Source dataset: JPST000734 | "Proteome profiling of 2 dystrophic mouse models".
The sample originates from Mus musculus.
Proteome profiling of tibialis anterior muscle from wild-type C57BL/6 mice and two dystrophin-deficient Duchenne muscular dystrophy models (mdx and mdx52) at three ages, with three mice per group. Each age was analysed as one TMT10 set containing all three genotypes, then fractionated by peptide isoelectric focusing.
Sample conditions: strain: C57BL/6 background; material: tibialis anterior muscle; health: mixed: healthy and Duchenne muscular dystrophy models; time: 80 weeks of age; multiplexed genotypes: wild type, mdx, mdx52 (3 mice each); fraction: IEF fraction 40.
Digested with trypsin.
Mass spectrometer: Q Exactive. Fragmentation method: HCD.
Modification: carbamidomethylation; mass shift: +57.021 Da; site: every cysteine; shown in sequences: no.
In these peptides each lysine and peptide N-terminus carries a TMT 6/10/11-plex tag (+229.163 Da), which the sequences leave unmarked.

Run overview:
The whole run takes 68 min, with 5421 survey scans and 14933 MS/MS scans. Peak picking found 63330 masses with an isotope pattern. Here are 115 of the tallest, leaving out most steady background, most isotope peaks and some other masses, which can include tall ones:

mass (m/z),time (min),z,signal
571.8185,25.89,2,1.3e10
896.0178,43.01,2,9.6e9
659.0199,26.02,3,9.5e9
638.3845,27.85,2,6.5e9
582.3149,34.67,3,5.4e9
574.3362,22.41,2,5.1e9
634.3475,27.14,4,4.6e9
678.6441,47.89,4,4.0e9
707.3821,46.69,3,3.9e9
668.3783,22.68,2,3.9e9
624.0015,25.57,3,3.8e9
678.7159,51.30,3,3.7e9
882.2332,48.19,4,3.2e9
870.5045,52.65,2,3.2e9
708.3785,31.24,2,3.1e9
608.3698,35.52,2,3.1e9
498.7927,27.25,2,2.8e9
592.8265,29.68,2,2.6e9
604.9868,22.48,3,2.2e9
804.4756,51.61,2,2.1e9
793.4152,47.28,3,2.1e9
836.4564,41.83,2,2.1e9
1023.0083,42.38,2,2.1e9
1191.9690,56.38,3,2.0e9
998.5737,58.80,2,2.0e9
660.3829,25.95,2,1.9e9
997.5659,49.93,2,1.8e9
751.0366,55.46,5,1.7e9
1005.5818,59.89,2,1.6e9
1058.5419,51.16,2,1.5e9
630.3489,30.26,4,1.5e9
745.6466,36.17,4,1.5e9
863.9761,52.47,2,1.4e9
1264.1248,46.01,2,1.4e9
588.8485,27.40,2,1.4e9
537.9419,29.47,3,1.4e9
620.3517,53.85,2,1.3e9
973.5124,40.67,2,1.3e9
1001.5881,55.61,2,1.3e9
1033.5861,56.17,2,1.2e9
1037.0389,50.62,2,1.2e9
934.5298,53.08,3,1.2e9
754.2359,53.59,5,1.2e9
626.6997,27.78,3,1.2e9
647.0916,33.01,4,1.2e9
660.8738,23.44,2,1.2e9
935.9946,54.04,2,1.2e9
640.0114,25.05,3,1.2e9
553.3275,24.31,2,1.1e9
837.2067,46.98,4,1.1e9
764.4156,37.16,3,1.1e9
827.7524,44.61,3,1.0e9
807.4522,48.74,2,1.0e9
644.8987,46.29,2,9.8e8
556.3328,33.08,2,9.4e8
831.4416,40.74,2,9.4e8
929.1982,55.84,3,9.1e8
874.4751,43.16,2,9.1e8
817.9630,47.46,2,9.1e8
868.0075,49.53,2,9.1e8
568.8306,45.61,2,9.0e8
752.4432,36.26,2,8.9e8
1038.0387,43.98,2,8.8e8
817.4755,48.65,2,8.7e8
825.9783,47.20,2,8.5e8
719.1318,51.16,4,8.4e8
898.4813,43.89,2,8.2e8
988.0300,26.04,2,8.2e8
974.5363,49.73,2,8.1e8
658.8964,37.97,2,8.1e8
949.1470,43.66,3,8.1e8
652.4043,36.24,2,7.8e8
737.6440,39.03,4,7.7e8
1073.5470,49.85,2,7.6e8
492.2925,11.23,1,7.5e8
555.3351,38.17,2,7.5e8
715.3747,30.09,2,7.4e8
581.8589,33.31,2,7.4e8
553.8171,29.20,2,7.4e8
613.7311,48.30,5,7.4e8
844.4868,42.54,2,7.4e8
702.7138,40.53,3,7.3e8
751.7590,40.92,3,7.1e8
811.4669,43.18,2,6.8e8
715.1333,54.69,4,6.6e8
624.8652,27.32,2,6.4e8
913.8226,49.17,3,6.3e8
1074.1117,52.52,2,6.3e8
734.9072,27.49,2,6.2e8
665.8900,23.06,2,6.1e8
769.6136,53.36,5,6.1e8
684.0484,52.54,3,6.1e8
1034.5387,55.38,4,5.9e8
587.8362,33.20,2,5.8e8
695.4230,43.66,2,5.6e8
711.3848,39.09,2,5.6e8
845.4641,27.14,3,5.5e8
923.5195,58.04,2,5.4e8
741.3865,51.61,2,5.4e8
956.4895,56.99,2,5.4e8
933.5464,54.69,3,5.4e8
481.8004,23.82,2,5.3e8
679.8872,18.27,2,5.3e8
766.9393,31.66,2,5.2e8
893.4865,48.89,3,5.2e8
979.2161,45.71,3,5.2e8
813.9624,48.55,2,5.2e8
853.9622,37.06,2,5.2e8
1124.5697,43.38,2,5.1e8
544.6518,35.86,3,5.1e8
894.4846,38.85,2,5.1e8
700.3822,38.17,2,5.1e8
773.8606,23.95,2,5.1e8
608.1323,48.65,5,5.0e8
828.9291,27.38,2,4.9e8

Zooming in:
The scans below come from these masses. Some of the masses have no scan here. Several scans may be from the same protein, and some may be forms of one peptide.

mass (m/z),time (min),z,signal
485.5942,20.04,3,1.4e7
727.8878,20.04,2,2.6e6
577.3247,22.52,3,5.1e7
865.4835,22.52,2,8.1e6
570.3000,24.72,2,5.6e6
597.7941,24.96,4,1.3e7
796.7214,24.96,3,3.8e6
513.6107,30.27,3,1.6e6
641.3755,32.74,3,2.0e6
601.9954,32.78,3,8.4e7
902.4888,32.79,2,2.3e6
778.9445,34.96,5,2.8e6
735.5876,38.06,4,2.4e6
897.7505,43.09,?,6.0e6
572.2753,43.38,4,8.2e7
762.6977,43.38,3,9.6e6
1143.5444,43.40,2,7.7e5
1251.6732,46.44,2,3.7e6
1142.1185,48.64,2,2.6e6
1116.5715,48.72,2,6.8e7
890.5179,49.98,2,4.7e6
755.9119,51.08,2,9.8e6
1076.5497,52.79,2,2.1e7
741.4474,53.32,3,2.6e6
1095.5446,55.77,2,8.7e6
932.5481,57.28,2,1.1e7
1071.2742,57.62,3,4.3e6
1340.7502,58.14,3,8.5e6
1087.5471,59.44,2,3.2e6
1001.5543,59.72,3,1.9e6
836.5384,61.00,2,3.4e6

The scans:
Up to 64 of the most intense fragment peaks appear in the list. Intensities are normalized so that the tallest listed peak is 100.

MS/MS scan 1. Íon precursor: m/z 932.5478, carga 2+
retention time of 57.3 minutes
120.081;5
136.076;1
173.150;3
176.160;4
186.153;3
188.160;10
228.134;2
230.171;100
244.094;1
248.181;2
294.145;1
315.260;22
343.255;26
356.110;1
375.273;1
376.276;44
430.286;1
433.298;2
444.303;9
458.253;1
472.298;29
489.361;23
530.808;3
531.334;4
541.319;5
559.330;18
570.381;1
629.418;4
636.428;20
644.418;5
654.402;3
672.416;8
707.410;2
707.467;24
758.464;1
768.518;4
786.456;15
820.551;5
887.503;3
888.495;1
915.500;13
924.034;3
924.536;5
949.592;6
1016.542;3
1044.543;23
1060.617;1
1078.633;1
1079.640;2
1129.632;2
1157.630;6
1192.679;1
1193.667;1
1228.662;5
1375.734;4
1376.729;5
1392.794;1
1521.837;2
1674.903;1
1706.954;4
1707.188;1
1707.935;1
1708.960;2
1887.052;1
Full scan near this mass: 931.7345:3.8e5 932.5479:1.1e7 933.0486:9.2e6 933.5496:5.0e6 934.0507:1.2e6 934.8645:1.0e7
Peak identities: 120.081 [immonium F]; 228.134 [int. LN]; 230.171 [whole tag]; 244.094 [int. NE]; 315.260 [a1]; 343.255 [b1]; 376.276 [y1]; 444.303 [a2]; 472.298 [b2]; 489.361 [y2]; 531.334 [a3]; 541.319 [b3-H2O]; 559.330 [b3]; 636.428 [y3]; 644.418 [a4]; 654.402 [b4-H2O]; 672.416 [b4]; 707.467 [y4]; 758.464 [a5]; 786.456 [b5]; 820.551 [y5]; 887.503 [a6]; 915.500 [b6]; 924.034 [precursor-NH3 2+]; 924.536 [precursor-NH3 2+ 13C]; 949.592 [y6]; 1016.542 [a7]; 1044.543 [b7]; 1060.617 [y7-H2O]; 1078.633 [y7]; 1079.640 [y7 13C]; 1129.632 [a8]; 1157.630 [b8]; 1192.679 [y8]; 1228.662 [b9]; 1375.734 [b10]; 1376.729 [b10 13C]; 1392.794 [y10]; 1521.837 [y11]
First choice: IESLNEEIAFLK (very high)
From: Desmin (Des, P31001)

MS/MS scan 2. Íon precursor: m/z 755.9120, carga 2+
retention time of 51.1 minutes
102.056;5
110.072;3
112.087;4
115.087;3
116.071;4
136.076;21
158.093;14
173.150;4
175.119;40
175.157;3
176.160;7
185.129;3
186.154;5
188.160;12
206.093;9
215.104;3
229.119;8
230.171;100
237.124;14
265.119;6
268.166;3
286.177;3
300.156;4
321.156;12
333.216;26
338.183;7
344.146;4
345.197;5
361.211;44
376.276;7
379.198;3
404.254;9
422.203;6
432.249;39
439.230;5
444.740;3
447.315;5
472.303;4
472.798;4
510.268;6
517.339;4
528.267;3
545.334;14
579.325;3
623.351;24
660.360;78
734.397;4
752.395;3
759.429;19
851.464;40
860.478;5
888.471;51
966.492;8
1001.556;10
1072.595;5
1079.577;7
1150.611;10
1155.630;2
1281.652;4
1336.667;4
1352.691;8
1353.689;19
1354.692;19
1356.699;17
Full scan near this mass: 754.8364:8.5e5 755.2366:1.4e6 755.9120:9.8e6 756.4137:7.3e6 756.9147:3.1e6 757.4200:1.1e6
Peak identities: 102.056 [immonium E]; 112.087 [immonium R-NH3]; 136.076 [immonium Y]; 158.093 [y1-NH3]; 175.119 [y1]; 185.129 [int. AL]; 215.104 [int. DV]; 229.119 [int. LD]; 230.171 [whole tag]; 237.124 [int. TY-CO]; 265.119 [int. TY]; 268.166 [int. IAT-H2O]; 286.177 [int. IAT]; 300.156 [int. ALD]; 321.156 [y2-NH3]; 333.216 [a1]; 338.183 [y2]; 344.146 [int. DVE]; 361.211 [b1]; 404.254 [a2]; 422.203 [y3-NH3]; 432.249 [b2]; 439.230 [y3]; 510.268 [y4]; 517.339 [a3]; 545.334 [b3]; 623.351 [y5]; 660.360 [b4]; 752.395 [y6]; 759.429 [b5]; 851.464 [y7]; 860.478 [a6]; 888.471 [b6]; 966.492 [y8]; 1001.556 [b7]; 1072.595 [b8]; 1079.577 [y9]; 1150.611 [y10]; 1155.630 [b9-H2O]
First choice: MALDVEIATYR (very high)
From: Desmin (Des, P31001)

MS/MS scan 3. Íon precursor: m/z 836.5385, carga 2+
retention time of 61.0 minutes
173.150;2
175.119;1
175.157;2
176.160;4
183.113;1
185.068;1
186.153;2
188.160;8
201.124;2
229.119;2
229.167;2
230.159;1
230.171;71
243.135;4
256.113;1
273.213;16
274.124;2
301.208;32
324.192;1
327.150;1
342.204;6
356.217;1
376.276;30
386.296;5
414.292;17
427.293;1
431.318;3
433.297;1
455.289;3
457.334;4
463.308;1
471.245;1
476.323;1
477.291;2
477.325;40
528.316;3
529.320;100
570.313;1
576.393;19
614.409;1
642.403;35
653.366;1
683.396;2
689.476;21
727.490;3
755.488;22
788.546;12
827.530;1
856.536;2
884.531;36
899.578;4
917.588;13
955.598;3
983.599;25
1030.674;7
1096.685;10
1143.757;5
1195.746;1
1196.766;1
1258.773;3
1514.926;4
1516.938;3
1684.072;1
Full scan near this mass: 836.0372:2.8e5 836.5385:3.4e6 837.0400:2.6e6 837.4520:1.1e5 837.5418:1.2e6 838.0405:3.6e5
Peak identities: 183.113 [int. VT-H2O]; 201.124 [int. VT]; 229.119 [int. LD]; 230.171 [whole tag]; 243.135 [int. IE]; 273.213 [a1]; 301.208 [b1]; 342.204 [int. LDL]; 356.217 [int. LIE]; 376.276 [y1]; 386.296 [a2]; 414.292 [b2]; 455.289 [int. LDLI]; 471.245 [int. DLIE]; 477.325 [y2]; 529.320 [b3]; 576.393 [y3]; 614.409 [a4]; 642.403 [b4]; 689.476 [y4]; 727.490 [a5]; 755.488 [b5]; 788.546 [y5]; 827.530 [precursor-H2O 2+]; 856.536 [a6]; 884.531 [b6]; 899.578 [y6-H2O]; 917.588 [y6]; 955.598 [a7]; 983.599 [b7]; 1030.674 [y7]; 1096.685 [b8]; 1143.757 [y8]; 1195.746 [b9]; 1258.773 [y9]
First choice: ALDLIEVLVTK (very high)
From: Myb-binding protein 1A (Mybbp1a, Q7TPV4)

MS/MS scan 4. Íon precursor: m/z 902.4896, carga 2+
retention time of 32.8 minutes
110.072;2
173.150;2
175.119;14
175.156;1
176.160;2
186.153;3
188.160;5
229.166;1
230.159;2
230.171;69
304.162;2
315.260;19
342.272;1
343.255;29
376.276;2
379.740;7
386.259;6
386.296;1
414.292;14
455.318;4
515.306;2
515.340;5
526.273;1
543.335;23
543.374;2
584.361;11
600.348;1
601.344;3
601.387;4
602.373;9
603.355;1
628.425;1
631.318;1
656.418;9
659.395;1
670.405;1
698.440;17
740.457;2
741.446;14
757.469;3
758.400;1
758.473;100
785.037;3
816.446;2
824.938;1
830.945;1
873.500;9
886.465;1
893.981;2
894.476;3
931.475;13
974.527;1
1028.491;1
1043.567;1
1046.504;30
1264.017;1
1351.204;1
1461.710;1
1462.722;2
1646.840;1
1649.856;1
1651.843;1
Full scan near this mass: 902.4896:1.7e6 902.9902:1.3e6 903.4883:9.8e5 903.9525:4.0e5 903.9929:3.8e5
Peak identities: 175.119 [y1]; 230.171 [whole tag]; 304.162 [y2]; 315.260 [a1]; 343.255 [b1]; 386.296 [a2]; 414.292 [b2]; 455.318 [int. PK]; 515.340 [a3]; 543.335 [b3]; 584.361 [int. PKE]; 628.425 [a4]; 656.418 [b4]; 740.457 [y4-H2O]; 741.446 [y4-NH3]; 758.473 [y4]; 816.446 [b5]; 873.500 [y5]; 893.981 [precursor-NH3 2+]; 894.476 [precursor-NH3 2+ 13C]; 931.475 [b6]; 1028.491 [b7-H2O]; 1046.504 [b7]; 1461.710 [y10]; 1462.722 [y10 13C]
First choice: IAELCDDPKER (very high)
From: Vinculin (Vcl, Q64727)

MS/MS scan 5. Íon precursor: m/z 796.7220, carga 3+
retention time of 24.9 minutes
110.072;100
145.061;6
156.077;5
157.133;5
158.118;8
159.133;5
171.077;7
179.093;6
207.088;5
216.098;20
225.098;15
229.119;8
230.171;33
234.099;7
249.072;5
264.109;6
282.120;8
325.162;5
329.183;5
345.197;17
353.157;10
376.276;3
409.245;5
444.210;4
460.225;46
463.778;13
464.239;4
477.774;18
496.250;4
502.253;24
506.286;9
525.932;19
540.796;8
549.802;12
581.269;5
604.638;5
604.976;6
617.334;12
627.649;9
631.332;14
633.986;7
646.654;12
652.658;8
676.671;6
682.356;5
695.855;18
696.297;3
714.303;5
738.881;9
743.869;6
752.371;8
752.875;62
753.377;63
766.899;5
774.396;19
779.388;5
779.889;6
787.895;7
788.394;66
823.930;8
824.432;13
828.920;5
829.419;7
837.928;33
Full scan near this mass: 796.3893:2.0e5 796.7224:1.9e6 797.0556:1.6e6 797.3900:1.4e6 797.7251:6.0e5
Peak identities: 110.072 [immonium H]; 145.061 [int. GS]; 207.088 [int. HS-H2O]; 216.098 [int. SGA]; 225.098 [int. HS]; 229.119 [int. LD]; 230.171 [whole tag]; 249.072 [y2]; 264.109 [int. HGS-H2O]; 282.120 [int. HGS]; 329.183 [int. SGAL]; 345.197 [b1]; 353.157 [int. HSGA]; 409.245 [b3 2+]; 460.225 [b2]; 477.774 [b4 2+]; 506.286 [b5 2+]; 540.796 [b6-H2O 2+]; 549.802 [b6 2+]; 631.332 [b7 2+]; 695.855 [b8 2+]; 696.297 [y7-H2O]; 714.303 [y7]; 743.869 [b9-H2O 2+]; 752.875 [b9 2+]; 753.377 [b9 2+ 13C]; 779.388 [b10-H2O 2+]; 779.889 [b10-H2O 2+ 13C]; 788.394 [b10 2+]; 828.920 [b11-H2O 2+]; 829.419 [b11-NH3 2+]; 837.928 [b11 2+]
First choice: DDKHGSYENAVHSGALDD (very high)
From: T-complex protein 1 subunit alpha (Tcp1, P11983)

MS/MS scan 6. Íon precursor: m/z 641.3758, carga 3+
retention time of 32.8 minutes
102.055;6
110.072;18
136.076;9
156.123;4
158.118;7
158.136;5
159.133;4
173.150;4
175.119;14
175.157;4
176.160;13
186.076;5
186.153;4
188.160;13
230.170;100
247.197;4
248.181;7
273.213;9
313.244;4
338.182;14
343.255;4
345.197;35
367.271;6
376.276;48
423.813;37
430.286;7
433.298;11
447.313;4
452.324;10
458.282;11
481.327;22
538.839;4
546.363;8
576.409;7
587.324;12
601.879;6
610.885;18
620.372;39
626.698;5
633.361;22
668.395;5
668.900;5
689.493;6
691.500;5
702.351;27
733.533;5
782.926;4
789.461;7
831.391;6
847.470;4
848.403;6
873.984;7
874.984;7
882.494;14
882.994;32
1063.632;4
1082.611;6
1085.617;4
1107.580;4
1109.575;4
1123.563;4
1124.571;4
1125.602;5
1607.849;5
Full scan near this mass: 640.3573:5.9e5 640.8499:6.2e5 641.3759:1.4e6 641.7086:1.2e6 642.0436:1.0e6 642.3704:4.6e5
Peak identities: 102.055 [immonium E]; 230.170 [whole tag]; 345.197 [b1]; 367.271 [y2 2+]; 376.276 [y1]; 423.813 [y3 2+]; 430.286 [a2]; 452.324 [y4 2+]; 458.282 [b2]; 546.363 [y6 2+]; 587.324 [b3]; 601.879 [y7-H2O 2+]; 610.885 [y7 2+]; 668.395 [y8 2+]; 668.900 [y8 2+ 13C]; 702.351 [b4]; 733.533 [y2]; 789.461 [y10 2+]; 831.391 [b5]
First choice: DIEDESTGLKK (very high)
From: Leukocyte elastase inhibitor A (Serpinb1a, Q9D154) (or a close relative)

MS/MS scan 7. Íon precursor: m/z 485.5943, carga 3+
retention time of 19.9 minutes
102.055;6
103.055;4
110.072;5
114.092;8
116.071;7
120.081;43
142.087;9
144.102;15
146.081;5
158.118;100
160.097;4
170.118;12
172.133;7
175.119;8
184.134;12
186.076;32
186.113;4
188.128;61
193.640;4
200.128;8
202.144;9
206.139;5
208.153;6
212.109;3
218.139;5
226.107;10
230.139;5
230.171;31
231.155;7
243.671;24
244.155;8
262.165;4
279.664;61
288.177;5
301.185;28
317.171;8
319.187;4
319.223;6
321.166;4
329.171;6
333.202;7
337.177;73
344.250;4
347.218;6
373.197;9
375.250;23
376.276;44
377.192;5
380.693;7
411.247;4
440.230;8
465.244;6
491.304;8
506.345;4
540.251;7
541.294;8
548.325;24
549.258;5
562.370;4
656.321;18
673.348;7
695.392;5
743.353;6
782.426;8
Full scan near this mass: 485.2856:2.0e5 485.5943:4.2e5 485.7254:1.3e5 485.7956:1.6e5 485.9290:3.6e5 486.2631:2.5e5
Peak identities: 120.081 [immonium F]; 193.640 [b1 2+]; 230.171 [whole tag]; 279.664 [b3 2+]; 337.177 [b4 2+]; 376.276 [y1]; 380.693 [b5 2+]; 491.304 [y2]; 540.251 [b8 2+]; 541.294 [b3-NH3]; 548.325 [y3]; 656.321 [b4-NH3]; 673.348 [b4]; 695.392 [y4]; 743.353 [b5-NH3]; 782.426 [y5]
First choice: RGDDSFGDK (very high)
From: Eukaryotic translation initiation factor 4B (Eif4b, Q8BGD9)

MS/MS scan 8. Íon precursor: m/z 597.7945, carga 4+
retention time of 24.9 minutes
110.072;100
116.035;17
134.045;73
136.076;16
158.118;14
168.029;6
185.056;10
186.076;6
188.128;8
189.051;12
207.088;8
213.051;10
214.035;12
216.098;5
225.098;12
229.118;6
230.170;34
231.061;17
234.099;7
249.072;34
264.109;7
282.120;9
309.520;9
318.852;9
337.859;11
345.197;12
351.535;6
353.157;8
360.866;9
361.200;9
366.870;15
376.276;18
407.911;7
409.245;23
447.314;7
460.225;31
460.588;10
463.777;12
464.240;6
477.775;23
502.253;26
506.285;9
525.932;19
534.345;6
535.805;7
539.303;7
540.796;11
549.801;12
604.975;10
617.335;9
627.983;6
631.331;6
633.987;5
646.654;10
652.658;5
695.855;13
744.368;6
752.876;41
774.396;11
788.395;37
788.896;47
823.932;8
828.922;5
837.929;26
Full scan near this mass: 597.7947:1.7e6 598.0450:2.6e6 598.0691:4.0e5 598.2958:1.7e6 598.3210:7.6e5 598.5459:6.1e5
The same neutral mass as scan 5, at another charge and at about the same time. Shared peaks include that scan's b5 2+, b6 2+, b7 2+, b8 2+, b9 2+, b10 2+, b11 2+ and y2.
Peak identities: 110.072 [immonium H]; 116.035 [y1-H2O]; 134.045 [y1]; 136.076 [immonium Y]; 207.088 [int. HS-H2O]; 216.098 [int. SGA]; 225.098 [int. HS]; 229.118 [int. LD]; 230.170 [whole tag]; 231.061 [y2-H2O]; 249.072 [y2]; 264.109 [int. HGS-H2O]; 282.120 [int. HGS]; 318.852 [b4 3+]; 337.859 [b5 3+]; 345.197 [b1]; 353.157 [int. HSGA]; 366.870 [b6 3+]; 409.245 [b3 2+]; 460.225 [b2]; 464.240 [b8 3+]; 477.775 [b4 2+]; 502.253 [b9 3+]; 506.285 [b5 2+]; 525.932 [b10 3+]; 540.796 [b6-H2O 2+]; 549.801 [b6 2+]; 631.331 [b7 2+]; 652.658 [b14 3+]; 695.855 [b8 2+]; 744.368 [b9-NH3 2+]; 752.876 [b9 2+]; 788.395 [b10 2+]; 788.896 [b10 2+ 13C]; 828.922 [b11-H2O 2+]; 837.929 [b11 2+]
First choice: DDKHGSYENAVHSGALDD (very high)
From: T-complex protein 1 subunit alpha (Tcp1, P11983)

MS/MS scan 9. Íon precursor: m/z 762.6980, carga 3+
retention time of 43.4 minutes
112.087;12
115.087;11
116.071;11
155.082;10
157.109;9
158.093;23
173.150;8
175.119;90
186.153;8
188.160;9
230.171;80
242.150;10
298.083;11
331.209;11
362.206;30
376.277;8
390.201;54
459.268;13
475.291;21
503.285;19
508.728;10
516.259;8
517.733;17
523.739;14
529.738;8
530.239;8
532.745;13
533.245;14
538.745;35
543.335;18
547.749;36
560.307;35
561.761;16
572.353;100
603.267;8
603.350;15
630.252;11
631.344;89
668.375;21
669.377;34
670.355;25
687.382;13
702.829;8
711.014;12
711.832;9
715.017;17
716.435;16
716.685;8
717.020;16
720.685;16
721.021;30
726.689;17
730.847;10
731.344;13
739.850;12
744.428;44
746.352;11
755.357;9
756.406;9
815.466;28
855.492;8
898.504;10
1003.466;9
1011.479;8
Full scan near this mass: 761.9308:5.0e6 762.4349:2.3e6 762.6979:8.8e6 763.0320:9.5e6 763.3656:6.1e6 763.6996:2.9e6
Peak identities: 112.087 [immonium R-NH3]; 155.082 [int. PG]; 157.109 [y1-H2O]; 158.093 [y1-NH3]; 175.119 [y1]; 230.171 [whole tag]; 242.150 [int. LQ]; 331.209 [y3]; 362.206 [a1]; 390.201 [b1]; 459.268 [y4]; 475.291 [a2]; 503.285 [b2]; 538.745 [y11-H2O 2+]; 547.749 [y11 2+]; 560.307 [b3]; 572.353 [y5]; 603.267 [y12-H2O 2+]; 603.350 [a4]; 631.344 [b4]; 716.435 [a5]; 744.428 [b5]; 815.466 [b6]; 898.504 [b7-CH4SO]
First choice: CIGAIAM[+15.9949]TEPGAGSDLQGVR with a potassium ion in place of a proton (+37.956 Da) (unlocalised) (high) / CIGAIAMTEP[+15.9949]GAGSDLQGVR plus a potassium ion in place of a proton (+37.956 Da), site not determined (very low)
The site of the modification is ambiguous.
From: Long-chain specific acyl-CoA dehydrogenase, mitochondrial (Acadl, P51174)

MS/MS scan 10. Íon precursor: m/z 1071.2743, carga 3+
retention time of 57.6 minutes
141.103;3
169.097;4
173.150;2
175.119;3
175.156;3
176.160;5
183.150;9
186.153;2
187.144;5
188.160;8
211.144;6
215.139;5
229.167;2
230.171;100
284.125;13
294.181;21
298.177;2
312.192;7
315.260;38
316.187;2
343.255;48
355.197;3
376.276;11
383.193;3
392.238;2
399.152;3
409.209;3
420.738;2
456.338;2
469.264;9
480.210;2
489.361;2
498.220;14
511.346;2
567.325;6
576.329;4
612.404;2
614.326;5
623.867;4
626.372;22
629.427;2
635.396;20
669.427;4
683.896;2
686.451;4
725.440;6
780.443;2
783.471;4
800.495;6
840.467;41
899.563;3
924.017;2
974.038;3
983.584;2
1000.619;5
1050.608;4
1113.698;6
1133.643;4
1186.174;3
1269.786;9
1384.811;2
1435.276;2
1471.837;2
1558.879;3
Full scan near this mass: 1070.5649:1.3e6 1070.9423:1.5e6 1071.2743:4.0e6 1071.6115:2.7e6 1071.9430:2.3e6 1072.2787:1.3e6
Peak identities: 141.103 [int. PA-CO]; 169.097 [int. PA]; 183.150 [int. PL-CO]; 187.144 [int. LT-CO]; 211.144 [int. PL]; 215.139 [int. LT]; 230.171 [whole tag]; 284.125 [int. PAD]; 294.181 [int. PLT-H2O]; 298.177 [int. TIT-H2O]; 312.192 [int. PLT]; 315.260 [a1]; 316.187 [int. TIT]; 343.255 [b1]; 376.276 [y1]; 383.193 [int. PADV]; 392.238 [y5-NH3 2+]; 498.220 [int. PADVD]; 511.346 [b3]; 612.404 [y3-NH3]; 626.372 [b4]; 629.427 [y3]; 635.396 [y10 2+]; 669.427 [y4-NH3]; 686.451 [y4]; 725.440 [b5]; 783.471 [y5-NH3]; 800.495 [y5]; 840.467 [b6]; 899.563 [y6]; 974.038 [y17 2+]; 983.584 [y7-NH3]; 1000.619 [y7]; 1050.608 [b8]; 1113.698 [y8]; 1133.643 [b9-H2O]; 1186.174 [y21 2+]; 1269.786 [y10]; 1384.811 [y11]; 1471.837 [y12]; 1558.879 [y13]
First choice: IPADVDPLTITSSLSSDGVLTVNGPRK as its M+1 isotope (very high)
From: Alpha-crystallin B chain (Cryab, P23927)

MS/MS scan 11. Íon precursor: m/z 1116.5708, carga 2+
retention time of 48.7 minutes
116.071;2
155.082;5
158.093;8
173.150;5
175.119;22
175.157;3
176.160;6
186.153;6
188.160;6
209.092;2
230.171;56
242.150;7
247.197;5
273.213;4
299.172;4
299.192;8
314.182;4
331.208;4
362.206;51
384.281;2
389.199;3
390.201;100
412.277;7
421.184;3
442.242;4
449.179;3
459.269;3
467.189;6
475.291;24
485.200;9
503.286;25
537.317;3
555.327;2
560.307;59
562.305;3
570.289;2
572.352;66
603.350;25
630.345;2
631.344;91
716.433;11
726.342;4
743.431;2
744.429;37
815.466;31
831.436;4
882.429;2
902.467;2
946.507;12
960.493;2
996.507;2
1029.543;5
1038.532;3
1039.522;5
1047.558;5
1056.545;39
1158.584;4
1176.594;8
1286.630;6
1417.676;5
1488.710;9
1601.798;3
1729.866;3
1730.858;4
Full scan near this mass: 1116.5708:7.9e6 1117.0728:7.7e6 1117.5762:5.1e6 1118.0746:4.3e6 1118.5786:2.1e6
Against scan 9, this peptide measures about 53.95 Da lighter. The peaks in common include that scan's b3, b4, b5, b6, y1, y3, y4 and y5.
Peak identities: 155.082 [int. PG]; 158.093 [y1-NH3]; 175.119 [y1]; 230.171 [whole tag]; 242.150 [int. LQ]; 299.172 [int. LQG]; 314.182 [y3-NH3]; 331.208 [y3]; 362.206 [a1]; 390.201 [b1]; 442.242 [y4-NH3]; 459.269 [y4]; 475.291 [a2]; 485.200 [int. PGAGSD]; 503.286 [b2]; 555.327 [y5-NH3]; 560.307 [b3]; 572.352 [y5]; 603.350 [a4]; 631.344 [b4]; 716.433 [a5]; 744.429 [b5]; 815.466 [b6]; 831.436 [y8]; 902.467 [y9]; 946.507 [b7]; 1029.543 [b8-H2O]; 1038.532 [y11-H2O]; 1039.522 [y11-NH3]; 1047.558 [b8]; 1056.545 [y11]; 1158.584 [b9-H2O]; 1176.594 [b9]; 1286.630 [y13]; 1417.676 [y14]; 1488.710 [y15]; 1601.798 [y16]; 1729.866 [y18]; 1730.858 [y18 13C]
First choice: CIGAIAMTEPGAGSDLQGVR (very high)
From: Long-chain specific acyl-CoA dehydrogenase, mitochondrial (Acadl, P51174)

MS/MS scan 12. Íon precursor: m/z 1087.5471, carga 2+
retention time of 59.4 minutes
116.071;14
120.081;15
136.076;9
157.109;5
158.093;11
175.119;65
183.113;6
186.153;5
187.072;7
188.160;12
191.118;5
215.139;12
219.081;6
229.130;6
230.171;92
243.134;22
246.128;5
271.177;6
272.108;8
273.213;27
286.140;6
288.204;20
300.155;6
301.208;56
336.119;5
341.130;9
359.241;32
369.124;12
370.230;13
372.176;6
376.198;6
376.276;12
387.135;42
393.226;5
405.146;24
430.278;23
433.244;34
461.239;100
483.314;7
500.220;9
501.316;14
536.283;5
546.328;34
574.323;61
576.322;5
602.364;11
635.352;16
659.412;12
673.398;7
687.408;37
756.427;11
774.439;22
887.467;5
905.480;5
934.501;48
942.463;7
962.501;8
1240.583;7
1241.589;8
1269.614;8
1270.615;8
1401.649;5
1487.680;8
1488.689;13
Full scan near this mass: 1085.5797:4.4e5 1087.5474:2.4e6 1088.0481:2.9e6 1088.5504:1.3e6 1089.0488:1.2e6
Peak identities: 120.081 [immonium F]; 136.076 [immonium Y]; 157.109 [y1-H2O]; 158.093 [y1-NH3]; 175.119 [y1]; 187.072 [int. GE]; 215.139 [int. VE[+14.0157]-CO]; 219.081 [int. SM]; 229.130 [y2-NH3]; 230.171 [whole tag]; 243.134 [int. VE[+14.0157]]; 273.213 [a1]; 286.140 [int. DLG]; 300.155 [int. LGE]; 301.208 [b1]; 336.119 [int. GYD]; 372.176 [int. EVE[+14.0157]]; 376.198 [y3-NH3]; 393.226 [y3]; 433.244 [a2]; 461.239 [b2]; 536.283 [y4]; 546.328 [a3]; 574.323 [b3]; 635.352 [y5]; 659.412 [a4]; 687.408 [b4]; 756.427 [b5-H2O]; 774.439 [b5]; 887.467 [b6-H2O]; 905.480 [b6]; 934.501 [y8]; 962.501 [b7]; 1240.583 [b9]; 1241.589 [b9 13C]; 1269.614 [y11]; 1270.615 [y11 13C]; 1487.680 [y13]; 1488.689 [y13 13C]
First choice: ACLISMGYDLGEVE[+14.0157]FAR (high)
From: Alpha-actinin-3 (Actn3, O88990)

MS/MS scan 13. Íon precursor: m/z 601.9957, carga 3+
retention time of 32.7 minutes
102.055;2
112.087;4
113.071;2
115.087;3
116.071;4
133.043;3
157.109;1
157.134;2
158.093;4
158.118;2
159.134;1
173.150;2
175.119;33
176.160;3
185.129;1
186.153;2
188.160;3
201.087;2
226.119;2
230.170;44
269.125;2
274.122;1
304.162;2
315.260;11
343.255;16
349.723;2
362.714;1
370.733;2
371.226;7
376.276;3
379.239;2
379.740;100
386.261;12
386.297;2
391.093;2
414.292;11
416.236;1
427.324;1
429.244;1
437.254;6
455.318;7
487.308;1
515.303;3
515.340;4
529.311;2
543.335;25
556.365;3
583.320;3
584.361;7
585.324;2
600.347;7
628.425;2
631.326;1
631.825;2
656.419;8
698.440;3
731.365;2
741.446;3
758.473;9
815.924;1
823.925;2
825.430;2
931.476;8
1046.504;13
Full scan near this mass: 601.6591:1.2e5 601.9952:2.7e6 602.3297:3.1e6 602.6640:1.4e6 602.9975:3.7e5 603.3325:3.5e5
The same neutral mass as scan 4, at another charge and at about the same time. Recurring here: that scan's b2, b3, b4, b6, b7, y1, y2 and y4.
Peak identities: 102.055 [immonium E]; 112.087 [immonium R-NH3]; 133.043 [immonium C(cam)]; 157.109 [y1-H2O]; 158.093 [y1-NH3]; 175.119 [y1]; 201.087 [int. AE]; 230.170 [whole tag]; 274.122 [int. LC]; 304.162 [y2]; 315.260 [a1]; 343.255 [b1]; 370.733 [y4-H2O 2+]; 371.226 [y4-NH3 2+]; 379.740 [y4 2+]; 386.297 [a2]; 391.093 [int. CDD]; 414.292 [b2]; 427.324 [int. PK-CO]; 437.254 [y5 2+]; 455.318 [int. PK]; 487.308 [int. KE]; 515.340 [a3]; 543.335 [b3]; 584.361 [int. PKE]; 628.425 [a4]; 631.326 [y8 2+]; 631.825 [y8 2+ 13C]; 656.419 [b4]; 731.365 [y10 2+]; 741.446 [y4-NH3]; 758.473 [y4]; 931.476 [b6]; 1046.504 [b7]
First choice: IAELCDDPKER (very high)
From: Vinculin (Vcl, Q64727)

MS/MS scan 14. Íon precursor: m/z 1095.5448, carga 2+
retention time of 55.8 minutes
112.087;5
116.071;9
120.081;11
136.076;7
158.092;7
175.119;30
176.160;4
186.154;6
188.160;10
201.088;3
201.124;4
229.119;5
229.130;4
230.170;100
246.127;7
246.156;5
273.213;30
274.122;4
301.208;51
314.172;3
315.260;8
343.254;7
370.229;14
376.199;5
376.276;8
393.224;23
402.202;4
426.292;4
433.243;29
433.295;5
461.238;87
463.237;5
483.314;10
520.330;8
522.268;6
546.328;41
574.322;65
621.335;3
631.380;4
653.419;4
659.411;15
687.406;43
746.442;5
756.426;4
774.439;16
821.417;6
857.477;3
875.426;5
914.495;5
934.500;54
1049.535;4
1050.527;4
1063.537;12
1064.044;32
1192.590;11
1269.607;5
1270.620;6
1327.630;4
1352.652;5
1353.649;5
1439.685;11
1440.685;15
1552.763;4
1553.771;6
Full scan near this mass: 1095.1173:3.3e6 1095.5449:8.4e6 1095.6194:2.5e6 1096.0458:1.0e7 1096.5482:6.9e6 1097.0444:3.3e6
Compared with scan 12, the neutral mass is about 16.00 Da heavier. The peaks in common include scan 12's b2, b3, b4, b5, y1, y3, y8 and y11.
Peak identities: 112.087 [immonium R-NH3]; 120.081 [immonium F]; 136.076 [immonium Y]; 158.092 [y1-NH3]; 175.119 [y1]; 201.088 [int. GE[+14.0157]]; 201.124 [int. IS]; 229.119 [int. DL]; 229.130 [y2-NH3]; 230.170 [whole tag]; 246.127 [int. CL-CO]; 246.156 [y2]; 273.213 [a1]; 274.122 [int. CL]; 301.208 [b1]; 314.172 [int. LGE[+14.0157]]; 376.199 [y3-NH3]; 393.224 [y3]; 433.243 [a2]; 461.238 [b2]; 522.268 [y4]; 546.328 [a3]; 574.322 [b3]; 621.335 [y5]; 659.411 [a4]; 687.406 [b4]; 746.442 [a5]; 756.426 [b5-H2O]; 774.439 [b5]; 821.417 [y7]; 857.477 [b6-CH4SO]; 914.495 [b7-CH4SO]; 934.500 [y8]; 1049.535 [y9]; 1063.537 [precursor-CH4SO 2+]; 1192.590 [b9-CH4SO]; 1269.607 [y11]; 1270.620 [y11 13C]; 1352.652 [y12-CH4SO]; 1353.649 [y12-CH4SO 13C]; 1439.685 [y13-CH4SO]; 1440.685 [y13-CH4SO 13C]; 1552.763 [y14-CH4SO]; 1553.771 [y14-CH4SO 13C]
First choice: ACLISM[+15.9949]GYDLGE[+14.0157]VEFAR (high)
From: Alpha-actinin-3 (Actn3, O88990)

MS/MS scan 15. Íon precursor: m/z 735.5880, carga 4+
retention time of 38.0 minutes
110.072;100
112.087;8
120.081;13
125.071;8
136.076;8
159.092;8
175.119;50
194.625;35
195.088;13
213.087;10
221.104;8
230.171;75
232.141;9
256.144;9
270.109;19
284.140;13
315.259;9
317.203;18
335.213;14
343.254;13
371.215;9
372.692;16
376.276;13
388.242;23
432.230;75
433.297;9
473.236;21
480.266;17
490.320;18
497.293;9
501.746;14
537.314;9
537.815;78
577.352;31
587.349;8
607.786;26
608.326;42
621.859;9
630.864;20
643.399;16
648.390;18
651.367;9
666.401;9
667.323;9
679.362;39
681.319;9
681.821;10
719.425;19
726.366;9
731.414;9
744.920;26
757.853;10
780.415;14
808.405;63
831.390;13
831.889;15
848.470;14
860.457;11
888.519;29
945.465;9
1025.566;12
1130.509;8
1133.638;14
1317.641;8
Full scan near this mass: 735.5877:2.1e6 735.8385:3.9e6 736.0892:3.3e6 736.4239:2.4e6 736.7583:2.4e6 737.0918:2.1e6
Peak identities: 110.072 [immonium H]; 112.087 [immonium R-NH3]; 120.081 [immonium F]; 136.076 [immonium Y]; 159.092 [immonium W]; 175.119 [y1]; 194.625 [y3 2+]; 230.171 [whole tag]; 270.109 [int. GPD]; 317.203 [b1]; 371.215 [y3-NH3]; 388.242 [y3]; 473.236 [b6 2+]; 480.266 [b2]; 501.746 [b7 2+]; 607.786 [b9 2+]; 608.326 [b3]; 651.367 [a4]; 679.362 [b4]; 681.319 [b10 2+]; 681.821 [b10 2+ 13C]; 780.415 [a5]; 808.405 [b5]; 945.465 [b6]
First choice: SYQAEHGPDFPWSVGEDM[+15.9949]SADGRR (high)
From: Phosphatidylserine lipase ABHD16A (Abhd16a, Q9Z1Q2)
Probably mixed in: SDGKIDVSVEAASGGK, 3+, precursor 736.42. Ions: 376.276 [y1]; 432.230 [b2]; 433.297 [y2]; 490.320 [y3]; 577.352 [y4]; 648.390 [y5]; 719.425 [y6]; 848.470 [y7]; 1133.638 [y10]

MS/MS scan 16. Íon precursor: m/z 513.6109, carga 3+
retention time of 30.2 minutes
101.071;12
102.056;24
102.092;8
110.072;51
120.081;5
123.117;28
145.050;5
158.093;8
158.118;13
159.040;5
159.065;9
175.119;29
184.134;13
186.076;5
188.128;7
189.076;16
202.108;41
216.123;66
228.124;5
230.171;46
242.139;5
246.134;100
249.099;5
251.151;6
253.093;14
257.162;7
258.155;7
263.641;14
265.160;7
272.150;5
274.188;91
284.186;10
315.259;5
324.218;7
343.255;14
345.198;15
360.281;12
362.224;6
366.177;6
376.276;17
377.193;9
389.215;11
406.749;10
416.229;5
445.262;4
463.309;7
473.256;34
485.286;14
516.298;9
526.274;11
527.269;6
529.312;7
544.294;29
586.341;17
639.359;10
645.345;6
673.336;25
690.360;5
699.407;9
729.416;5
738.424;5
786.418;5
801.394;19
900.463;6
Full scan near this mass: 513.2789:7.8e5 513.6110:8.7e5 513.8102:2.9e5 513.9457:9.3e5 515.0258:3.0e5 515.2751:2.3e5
Peak identities: 101.071 [immonium Q]; 102.056 [immonium E]; 110.072 [immonium H]; 158.093 [y1-NH3]; 175.119 [y1]; 230.171 [whole tag]; 257.162 [y2-NH3]; 263.641 [y4 2+]; 274.188 [y2]; 345.198 [b1]; 366.177 [int. LHD]; 389.215 [y3]; 445.262 [a2]; 473.256 [b2]; 516.298 [a3]; 526.274 [y4]; 527.269 [b3-NH3]; 544.294 [b3]; 639.359 [y5]; 645.345 [a4]; 673.336 [b4]; 738.424 [y6]; 801.394 [b5]; 900.463 [b6]
First choice: DQAEQVLHDVR (very high)
From: Trifunctional purine biosynthetic protein adenosine-3 (Gart, Q64737)

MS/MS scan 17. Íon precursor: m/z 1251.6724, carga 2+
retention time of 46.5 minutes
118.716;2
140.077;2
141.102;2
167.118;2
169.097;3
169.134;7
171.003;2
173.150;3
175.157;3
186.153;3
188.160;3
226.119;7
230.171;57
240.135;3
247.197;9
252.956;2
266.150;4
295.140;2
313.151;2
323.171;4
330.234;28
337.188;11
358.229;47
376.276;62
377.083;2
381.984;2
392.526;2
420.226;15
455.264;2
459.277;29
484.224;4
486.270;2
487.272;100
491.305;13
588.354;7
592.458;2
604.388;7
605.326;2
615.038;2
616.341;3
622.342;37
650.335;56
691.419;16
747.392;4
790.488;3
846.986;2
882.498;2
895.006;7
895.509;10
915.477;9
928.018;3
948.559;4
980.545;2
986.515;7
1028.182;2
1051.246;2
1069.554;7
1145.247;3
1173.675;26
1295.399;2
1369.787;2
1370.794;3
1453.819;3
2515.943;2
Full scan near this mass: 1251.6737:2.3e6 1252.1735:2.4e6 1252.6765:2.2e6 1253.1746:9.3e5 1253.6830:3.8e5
Peak identities: 141.102 [int. PA-CO]; 169.097 [int. PA]; 226.119 [int. PGA]; 230.171 [whole tag]; 240.135 [int. PAA]; 266.150 [int. PPA]; 313.151 [int. PGAS]; 330.234 [a1]; 337.188 [int. PPAA]; 358.229 [b1]; 376.276 [y1]; 459.277 [a2]; 484.224 [int. PPAAM[+15.9949]]; 487.272 [b2]; 491.305 [y2]; 604.388 [y3]; 622.342 [a3]; 650.335 [b3]; 691.419 [y4]; 747.392 [b4]; 790.488 [y5]; 915.477 [b6]; 948.559 [y7]; 986.515 [b7]; 1069.554 [b8-CH4SO]; 1173.675 [y10]; 1369.787 [y12]; 1370.794 [y12 13C]
First choice: QEYPPAAM[+15.9949]PVPGASAVSLDK (very high)
From: Cardiomyopathy-associated protein 5 (Cmya5, Q70KF4)

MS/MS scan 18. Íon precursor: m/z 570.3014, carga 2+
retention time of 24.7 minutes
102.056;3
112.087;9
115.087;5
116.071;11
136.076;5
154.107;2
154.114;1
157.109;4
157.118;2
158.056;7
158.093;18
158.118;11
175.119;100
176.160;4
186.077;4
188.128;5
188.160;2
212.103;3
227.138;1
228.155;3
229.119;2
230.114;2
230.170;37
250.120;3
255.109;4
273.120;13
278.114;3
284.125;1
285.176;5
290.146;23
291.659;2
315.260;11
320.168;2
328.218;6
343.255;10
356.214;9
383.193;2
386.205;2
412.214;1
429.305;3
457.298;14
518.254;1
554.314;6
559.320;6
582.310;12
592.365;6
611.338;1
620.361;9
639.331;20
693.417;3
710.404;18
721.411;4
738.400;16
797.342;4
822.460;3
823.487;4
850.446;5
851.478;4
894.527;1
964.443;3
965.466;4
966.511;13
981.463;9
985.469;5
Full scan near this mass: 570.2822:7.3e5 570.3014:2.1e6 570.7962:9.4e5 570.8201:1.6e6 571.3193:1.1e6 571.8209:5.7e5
Peak identities: 102.056 [immonium E]; 112.087 [immonium R-NH3]; 136.076 [immonium Y]; 157.109 [y1-H2O]; 158.093 [y1-NH3]; 175.119 [y1]; 230.170 [whole tag]; 250.120 [int. NY-CO]; 273.120 [y2-NH3]; 278.114 [int. NY]; 290.146 [y2]; 315.260 [a1]; 343.255 [b1]; 429.305 [a2]; 457.298 [b2]; 592.365 [a3]; 620.361 [b3]; 693.417 [a4]; 721.411 [b4]; 797.342 [y6]; 822.460 [a5]; 850.446 [b5]
First choice: INYTEDR (very high)
From: Glucose-6-phosphate isomerase (Gpi, P06745) (or a close relative)

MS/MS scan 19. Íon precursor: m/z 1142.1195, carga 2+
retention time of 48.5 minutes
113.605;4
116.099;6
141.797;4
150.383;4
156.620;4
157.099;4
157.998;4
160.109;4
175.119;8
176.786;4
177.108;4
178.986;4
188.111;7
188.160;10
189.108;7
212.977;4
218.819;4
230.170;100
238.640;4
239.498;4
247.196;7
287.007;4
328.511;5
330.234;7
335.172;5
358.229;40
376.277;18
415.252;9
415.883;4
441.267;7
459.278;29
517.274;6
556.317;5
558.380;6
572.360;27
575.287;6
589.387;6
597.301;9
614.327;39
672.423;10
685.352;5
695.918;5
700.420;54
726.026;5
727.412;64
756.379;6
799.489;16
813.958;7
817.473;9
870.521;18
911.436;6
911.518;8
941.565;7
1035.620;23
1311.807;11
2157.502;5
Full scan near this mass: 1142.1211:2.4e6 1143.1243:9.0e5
Peak identities: 175.119 [y1]; 230.170 [whole tag]; 330.234 [a1]; 358.229 [b1]; 441.267 [b2-H2O]; 459.278 [b2]; 517.274 [y5]; 572.360 [b3]; 597.301 [y6-NH3]; 614.327 [y6]; 672.423 [a4]; 700.420 [b4]; 727.412 [y7]; 799.489 [b5]; 870.521 [b6]; 941.565 [b7]
First choice: QTLQVAAENIGSDLPPSASR (high)
From: TBC1 domain family member 1 (Tbc1d1, Q60949)

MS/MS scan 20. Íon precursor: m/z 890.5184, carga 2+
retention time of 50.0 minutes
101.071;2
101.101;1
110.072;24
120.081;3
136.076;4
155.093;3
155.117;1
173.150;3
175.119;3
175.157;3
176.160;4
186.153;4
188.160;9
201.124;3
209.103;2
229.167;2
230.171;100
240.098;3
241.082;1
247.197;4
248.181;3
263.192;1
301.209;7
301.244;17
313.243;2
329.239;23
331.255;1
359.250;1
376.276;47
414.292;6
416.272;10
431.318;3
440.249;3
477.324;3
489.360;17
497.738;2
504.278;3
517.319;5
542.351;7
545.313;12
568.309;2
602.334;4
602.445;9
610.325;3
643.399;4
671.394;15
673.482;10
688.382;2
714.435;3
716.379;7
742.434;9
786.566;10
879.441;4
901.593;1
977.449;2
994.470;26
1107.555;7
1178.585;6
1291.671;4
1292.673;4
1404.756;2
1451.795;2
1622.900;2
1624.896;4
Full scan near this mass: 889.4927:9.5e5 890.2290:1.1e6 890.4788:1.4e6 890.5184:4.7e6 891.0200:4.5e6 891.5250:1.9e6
Peak identities: 136.076 [immonium Y]; 230.171 [whole tag]; 301.244 [a1]; 329.239 [b1]; 359.250 [y1-NH3]; 376.276 [y1]; 416.272 [b2]; 489.360 [y2]; 517.319 [a3]; 545.313 [b3]; 602.334 [b4]; 602.445 [y3]; 673.482 [y4]; 688.382 [a5]; 716.379 [b5]; 786.566 [y5]; 879.441 [b6]; 901.593 [y6]; 977.449 [b7-NH3]; 994.470 [b7]; 1107.555 [b8]; 1178.585 [b9]; 1291.671 [b10]; 1292.673 [b10 13C]; 1404.756 [b11]; 1451.795 [y11]
First choice: VSEGNYDIALIK (very high)
From: Plasma kallikrein (Klkb1, P26262)

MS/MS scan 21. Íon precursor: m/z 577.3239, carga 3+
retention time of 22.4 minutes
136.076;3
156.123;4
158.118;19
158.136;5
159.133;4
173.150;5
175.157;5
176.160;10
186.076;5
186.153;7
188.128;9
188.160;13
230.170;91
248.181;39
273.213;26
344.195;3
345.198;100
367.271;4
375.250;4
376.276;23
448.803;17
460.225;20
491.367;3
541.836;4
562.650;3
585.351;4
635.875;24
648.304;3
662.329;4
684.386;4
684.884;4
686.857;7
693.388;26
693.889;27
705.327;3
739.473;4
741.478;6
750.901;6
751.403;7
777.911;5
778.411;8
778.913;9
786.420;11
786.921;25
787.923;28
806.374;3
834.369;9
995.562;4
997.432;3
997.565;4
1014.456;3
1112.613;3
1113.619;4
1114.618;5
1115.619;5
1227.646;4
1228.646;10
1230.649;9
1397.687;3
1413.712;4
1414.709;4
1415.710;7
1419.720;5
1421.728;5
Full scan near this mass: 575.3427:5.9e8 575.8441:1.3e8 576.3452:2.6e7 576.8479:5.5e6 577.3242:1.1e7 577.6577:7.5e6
Peak identities: 136.076 [immonium Y]; 230.170 [whole tag]; 345.198 [b1]; 367.271 [y2 2+]; 376.276 [y1]; 448.803 [y3 2+]; 460.225 [b2]; 541.836 [y5 2+]; 585.351 [y6 2+]; 635.875 [y7 2+]; 648.304 [b4]; 684.386 [y8-H2O 2+]; 684.884 [y8-H2O 2+ 13C]; 693.388 [y8 2+]; 693.889 [y8 2+ 13C]; 705.327 [b5]; 806.374 [a6]; 834.369 [b6]; 997.432 [b7]
First choice: N[+0.9840]DTSGEYKK (very high)
From: Annexin A6 (Anxa6, P14824)

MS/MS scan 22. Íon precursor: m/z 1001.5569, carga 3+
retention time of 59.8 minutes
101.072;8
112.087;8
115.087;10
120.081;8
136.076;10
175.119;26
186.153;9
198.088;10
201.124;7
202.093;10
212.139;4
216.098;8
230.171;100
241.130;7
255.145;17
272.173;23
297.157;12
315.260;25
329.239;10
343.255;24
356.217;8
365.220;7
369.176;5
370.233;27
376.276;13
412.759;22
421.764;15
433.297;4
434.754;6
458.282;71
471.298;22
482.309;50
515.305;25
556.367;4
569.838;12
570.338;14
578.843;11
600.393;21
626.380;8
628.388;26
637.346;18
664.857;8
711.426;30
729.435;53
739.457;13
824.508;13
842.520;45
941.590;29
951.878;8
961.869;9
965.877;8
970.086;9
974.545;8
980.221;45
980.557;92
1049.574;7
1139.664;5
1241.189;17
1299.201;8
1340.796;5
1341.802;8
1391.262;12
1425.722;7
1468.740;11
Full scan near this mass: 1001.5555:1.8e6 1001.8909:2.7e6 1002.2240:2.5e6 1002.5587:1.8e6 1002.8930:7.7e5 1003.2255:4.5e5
Peak identities: 101.072 [immonium Q]; 112.087 [immonium R-NH3]; 136.076 [immonium Y]; 175.119 [y1]; 198.088 [int. QS-H2O]; 201.124 [int. SL]; 216.098 [int. QS]; 230.171 [whole tag]; 255.145 [y2-NH3]; 272.173 [y2]; 315.260 [a1]; 343.255 [b1]; 370.233 [y6 2+]; 434.754 [y7 2+]; 458.282 [b2]; 482.309 [y4]; 515.305 [b3]; 600.393 [a4]; 628.388 [b4]; 637.346 [y10 2+]; 711.426 [b5-H2O]; 729.435 [b5]; 739.457 [y6]; 824.508 [b6-H2O]; 842.520 [b6]; 941.590 [b7]; 980.221 [precursor-CH4SO 3+]; 980.557 [precursor-CH4SO 3+ 13C]; 1340.796 [b11]
First choice: IDGITIVQSLAIM[+15.9949]EYLEETRPIPR (very high)
From: Maleylacetoacetate isomerase (Gstz1, Q9WVL0)

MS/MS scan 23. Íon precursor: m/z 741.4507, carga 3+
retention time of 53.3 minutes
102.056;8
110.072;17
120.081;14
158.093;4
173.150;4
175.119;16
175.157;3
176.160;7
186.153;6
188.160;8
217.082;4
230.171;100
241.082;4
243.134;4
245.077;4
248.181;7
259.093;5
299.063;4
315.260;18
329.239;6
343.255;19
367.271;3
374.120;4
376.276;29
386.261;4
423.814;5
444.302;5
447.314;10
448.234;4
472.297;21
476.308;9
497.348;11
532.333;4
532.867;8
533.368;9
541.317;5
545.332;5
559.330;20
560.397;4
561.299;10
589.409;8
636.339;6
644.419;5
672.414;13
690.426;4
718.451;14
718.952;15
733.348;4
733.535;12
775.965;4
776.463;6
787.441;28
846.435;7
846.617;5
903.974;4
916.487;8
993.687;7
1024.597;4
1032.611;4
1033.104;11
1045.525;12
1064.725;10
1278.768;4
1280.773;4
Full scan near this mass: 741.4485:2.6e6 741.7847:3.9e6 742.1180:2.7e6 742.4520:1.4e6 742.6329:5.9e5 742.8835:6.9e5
Compared with scan 1, the neutral mass is about 358.25 Da heavier. Shared peaks include that scan's b1, b2, b3, b4 and y1.
Peak identities: 102.056 [immonium E]; 120.081 [immonium F]; 217.082 [int. ES]; 230.171 [whole tag]; 241.082 [int. EE-H2O]; 243.134 [int. EI]; 245.077 [int. N[+0.9840]E]; 259.093 [int. EE]; 315.260 [a1]; 343.255 [b1]; 367.271 [y2 2+]; 374.120 [int. N[+0.9840]EE]; 376.276 [y1]; 423.814 [y3 2+]; 444.302 [a2]; 472.297 [b2]; 497.348 [y4 2+]; 532.867 [y5 2+]; 533.368 [y5 2+ 13C]; 541.317 [b3-H2O]; 559.330 [b3]; 589.409 [y6 2+]; 644.419 [a4]; 672.414 [b4]; 718.451 [y8 2+]; 718.952 [y8 2+ 13C]; 733.535 [y2]; 775.965 [y9 2+]; 776.463 [y9 2+ 13C]; 787.441 [b5]; 846.617 [y3]; 916.487 [b6]; 993.687 [y4]; 1045.525 [b7]; 1064.725 [y5]
First choice: IESLN[+0.9840]EEIAFLKK (very high)
From: Desmin (Des, P31001)

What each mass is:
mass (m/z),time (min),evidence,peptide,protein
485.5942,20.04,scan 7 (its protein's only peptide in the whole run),RGDDSFGDK,Eif4b (rests on one peptide)
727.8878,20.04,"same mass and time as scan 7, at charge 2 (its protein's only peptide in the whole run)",RGDDSFGDK,Eif4b (rests on one peptide)
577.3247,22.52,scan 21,N[+0.9840]DTSGEYKK,Anxa6
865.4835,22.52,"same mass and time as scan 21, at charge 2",N[+0.9840]DTSGEYKK,Anxa6
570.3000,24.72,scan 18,INYTEDR,Gpi (or a close relative)
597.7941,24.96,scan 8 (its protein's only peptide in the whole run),DDKHGSYENAVHSGALDD,Tcp1 (rests on one peptide)
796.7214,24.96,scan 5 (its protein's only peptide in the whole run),DDKHGSYENAVHSGALDD,Tcp1 (rests on one peptide)
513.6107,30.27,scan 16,DQAEQVLHDVR,Gart
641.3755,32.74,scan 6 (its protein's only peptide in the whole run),DIEDESTGLKK,Serpinb1a (or a close relative) (rests on one peptide)
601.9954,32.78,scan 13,IAELCDDPKER,Vcl
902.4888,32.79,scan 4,IAELCDDPKER,Vcl
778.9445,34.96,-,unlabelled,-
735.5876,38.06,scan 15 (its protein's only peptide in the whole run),SYQAEHGPDFPWSVGEDM[+15.9949]SADGRR,Abhd16a (rests on one peptide)
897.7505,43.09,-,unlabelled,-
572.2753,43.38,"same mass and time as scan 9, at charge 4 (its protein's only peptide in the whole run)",CIGAIAM[+15.9949]TEPGAGSDLQGVR + a potassium ion in place of a proton (+37.956 Da) (site open) (site uncertain),Acadl (rests on one peptide)
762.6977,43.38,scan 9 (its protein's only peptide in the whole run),"CIGAIAM[+15.9949]TEPGAGSDLQGVR and a potassium ion in place of a proton (+37.956 Da), position not fixed by the fragments (site uncertain)",Acadl (rests on one peptide)
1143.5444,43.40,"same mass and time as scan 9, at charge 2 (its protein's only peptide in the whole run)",CIGAIAM[+15.9949]TEPGAGSDLQGVR with a potassium ion in place of a proton (+37.956 Da); the site is not settled (site uncertain),Acadl (rests on one peptide)
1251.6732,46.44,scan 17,QEYPPAAM[+15.9949]PVPGASAVSLDK,Cmya5
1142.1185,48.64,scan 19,QTLQVAAENIGSDLPPSASR,Tbc1d1
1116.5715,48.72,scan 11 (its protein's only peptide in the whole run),CIGAIAMTEPGAGSDLQGVR,Acadl (rests on one peptide)
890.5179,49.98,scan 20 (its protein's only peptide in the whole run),VSEGNYDIALIK,Klkb1 (rests on one peptide)
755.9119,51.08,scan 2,MALDVEIATYR,Des
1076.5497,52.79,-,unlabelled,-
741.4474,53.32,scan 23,IESLN[+0.9840]EEIAFLKK,Des
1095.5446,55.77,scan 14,ACLISM[+15.9949]GYDLGE[+14.0157]VEFAR,Actn3
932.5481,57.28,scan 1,IESLNEEIAFLK,Des
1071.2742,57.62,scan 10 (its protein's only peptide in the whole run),IPADVDPLTITSSLSSDGVLTVNGPRK as its M+1 isotope,Cryab (rests on one peptide)
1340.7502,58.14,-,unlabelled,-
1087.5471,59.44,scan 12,ACLISMGYDLGEVE[+14.0157]FAR,Actn3
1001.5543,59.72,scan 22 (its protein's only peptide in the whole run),IDGITIVQSLAIM[+15.9949]EYLEETRPIPR,Gstz1 (rests on one peptide)
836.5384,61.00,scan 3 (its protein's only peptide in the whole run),ALDLIEVLVTK,Mybbp1a (rests on one peptide)

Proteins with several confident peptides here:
- Scans 1, 2 and 23: 3 peptides of Desmin (Des, P31001). These scans cover residues 228-240 and 395-405 of its 469 residues.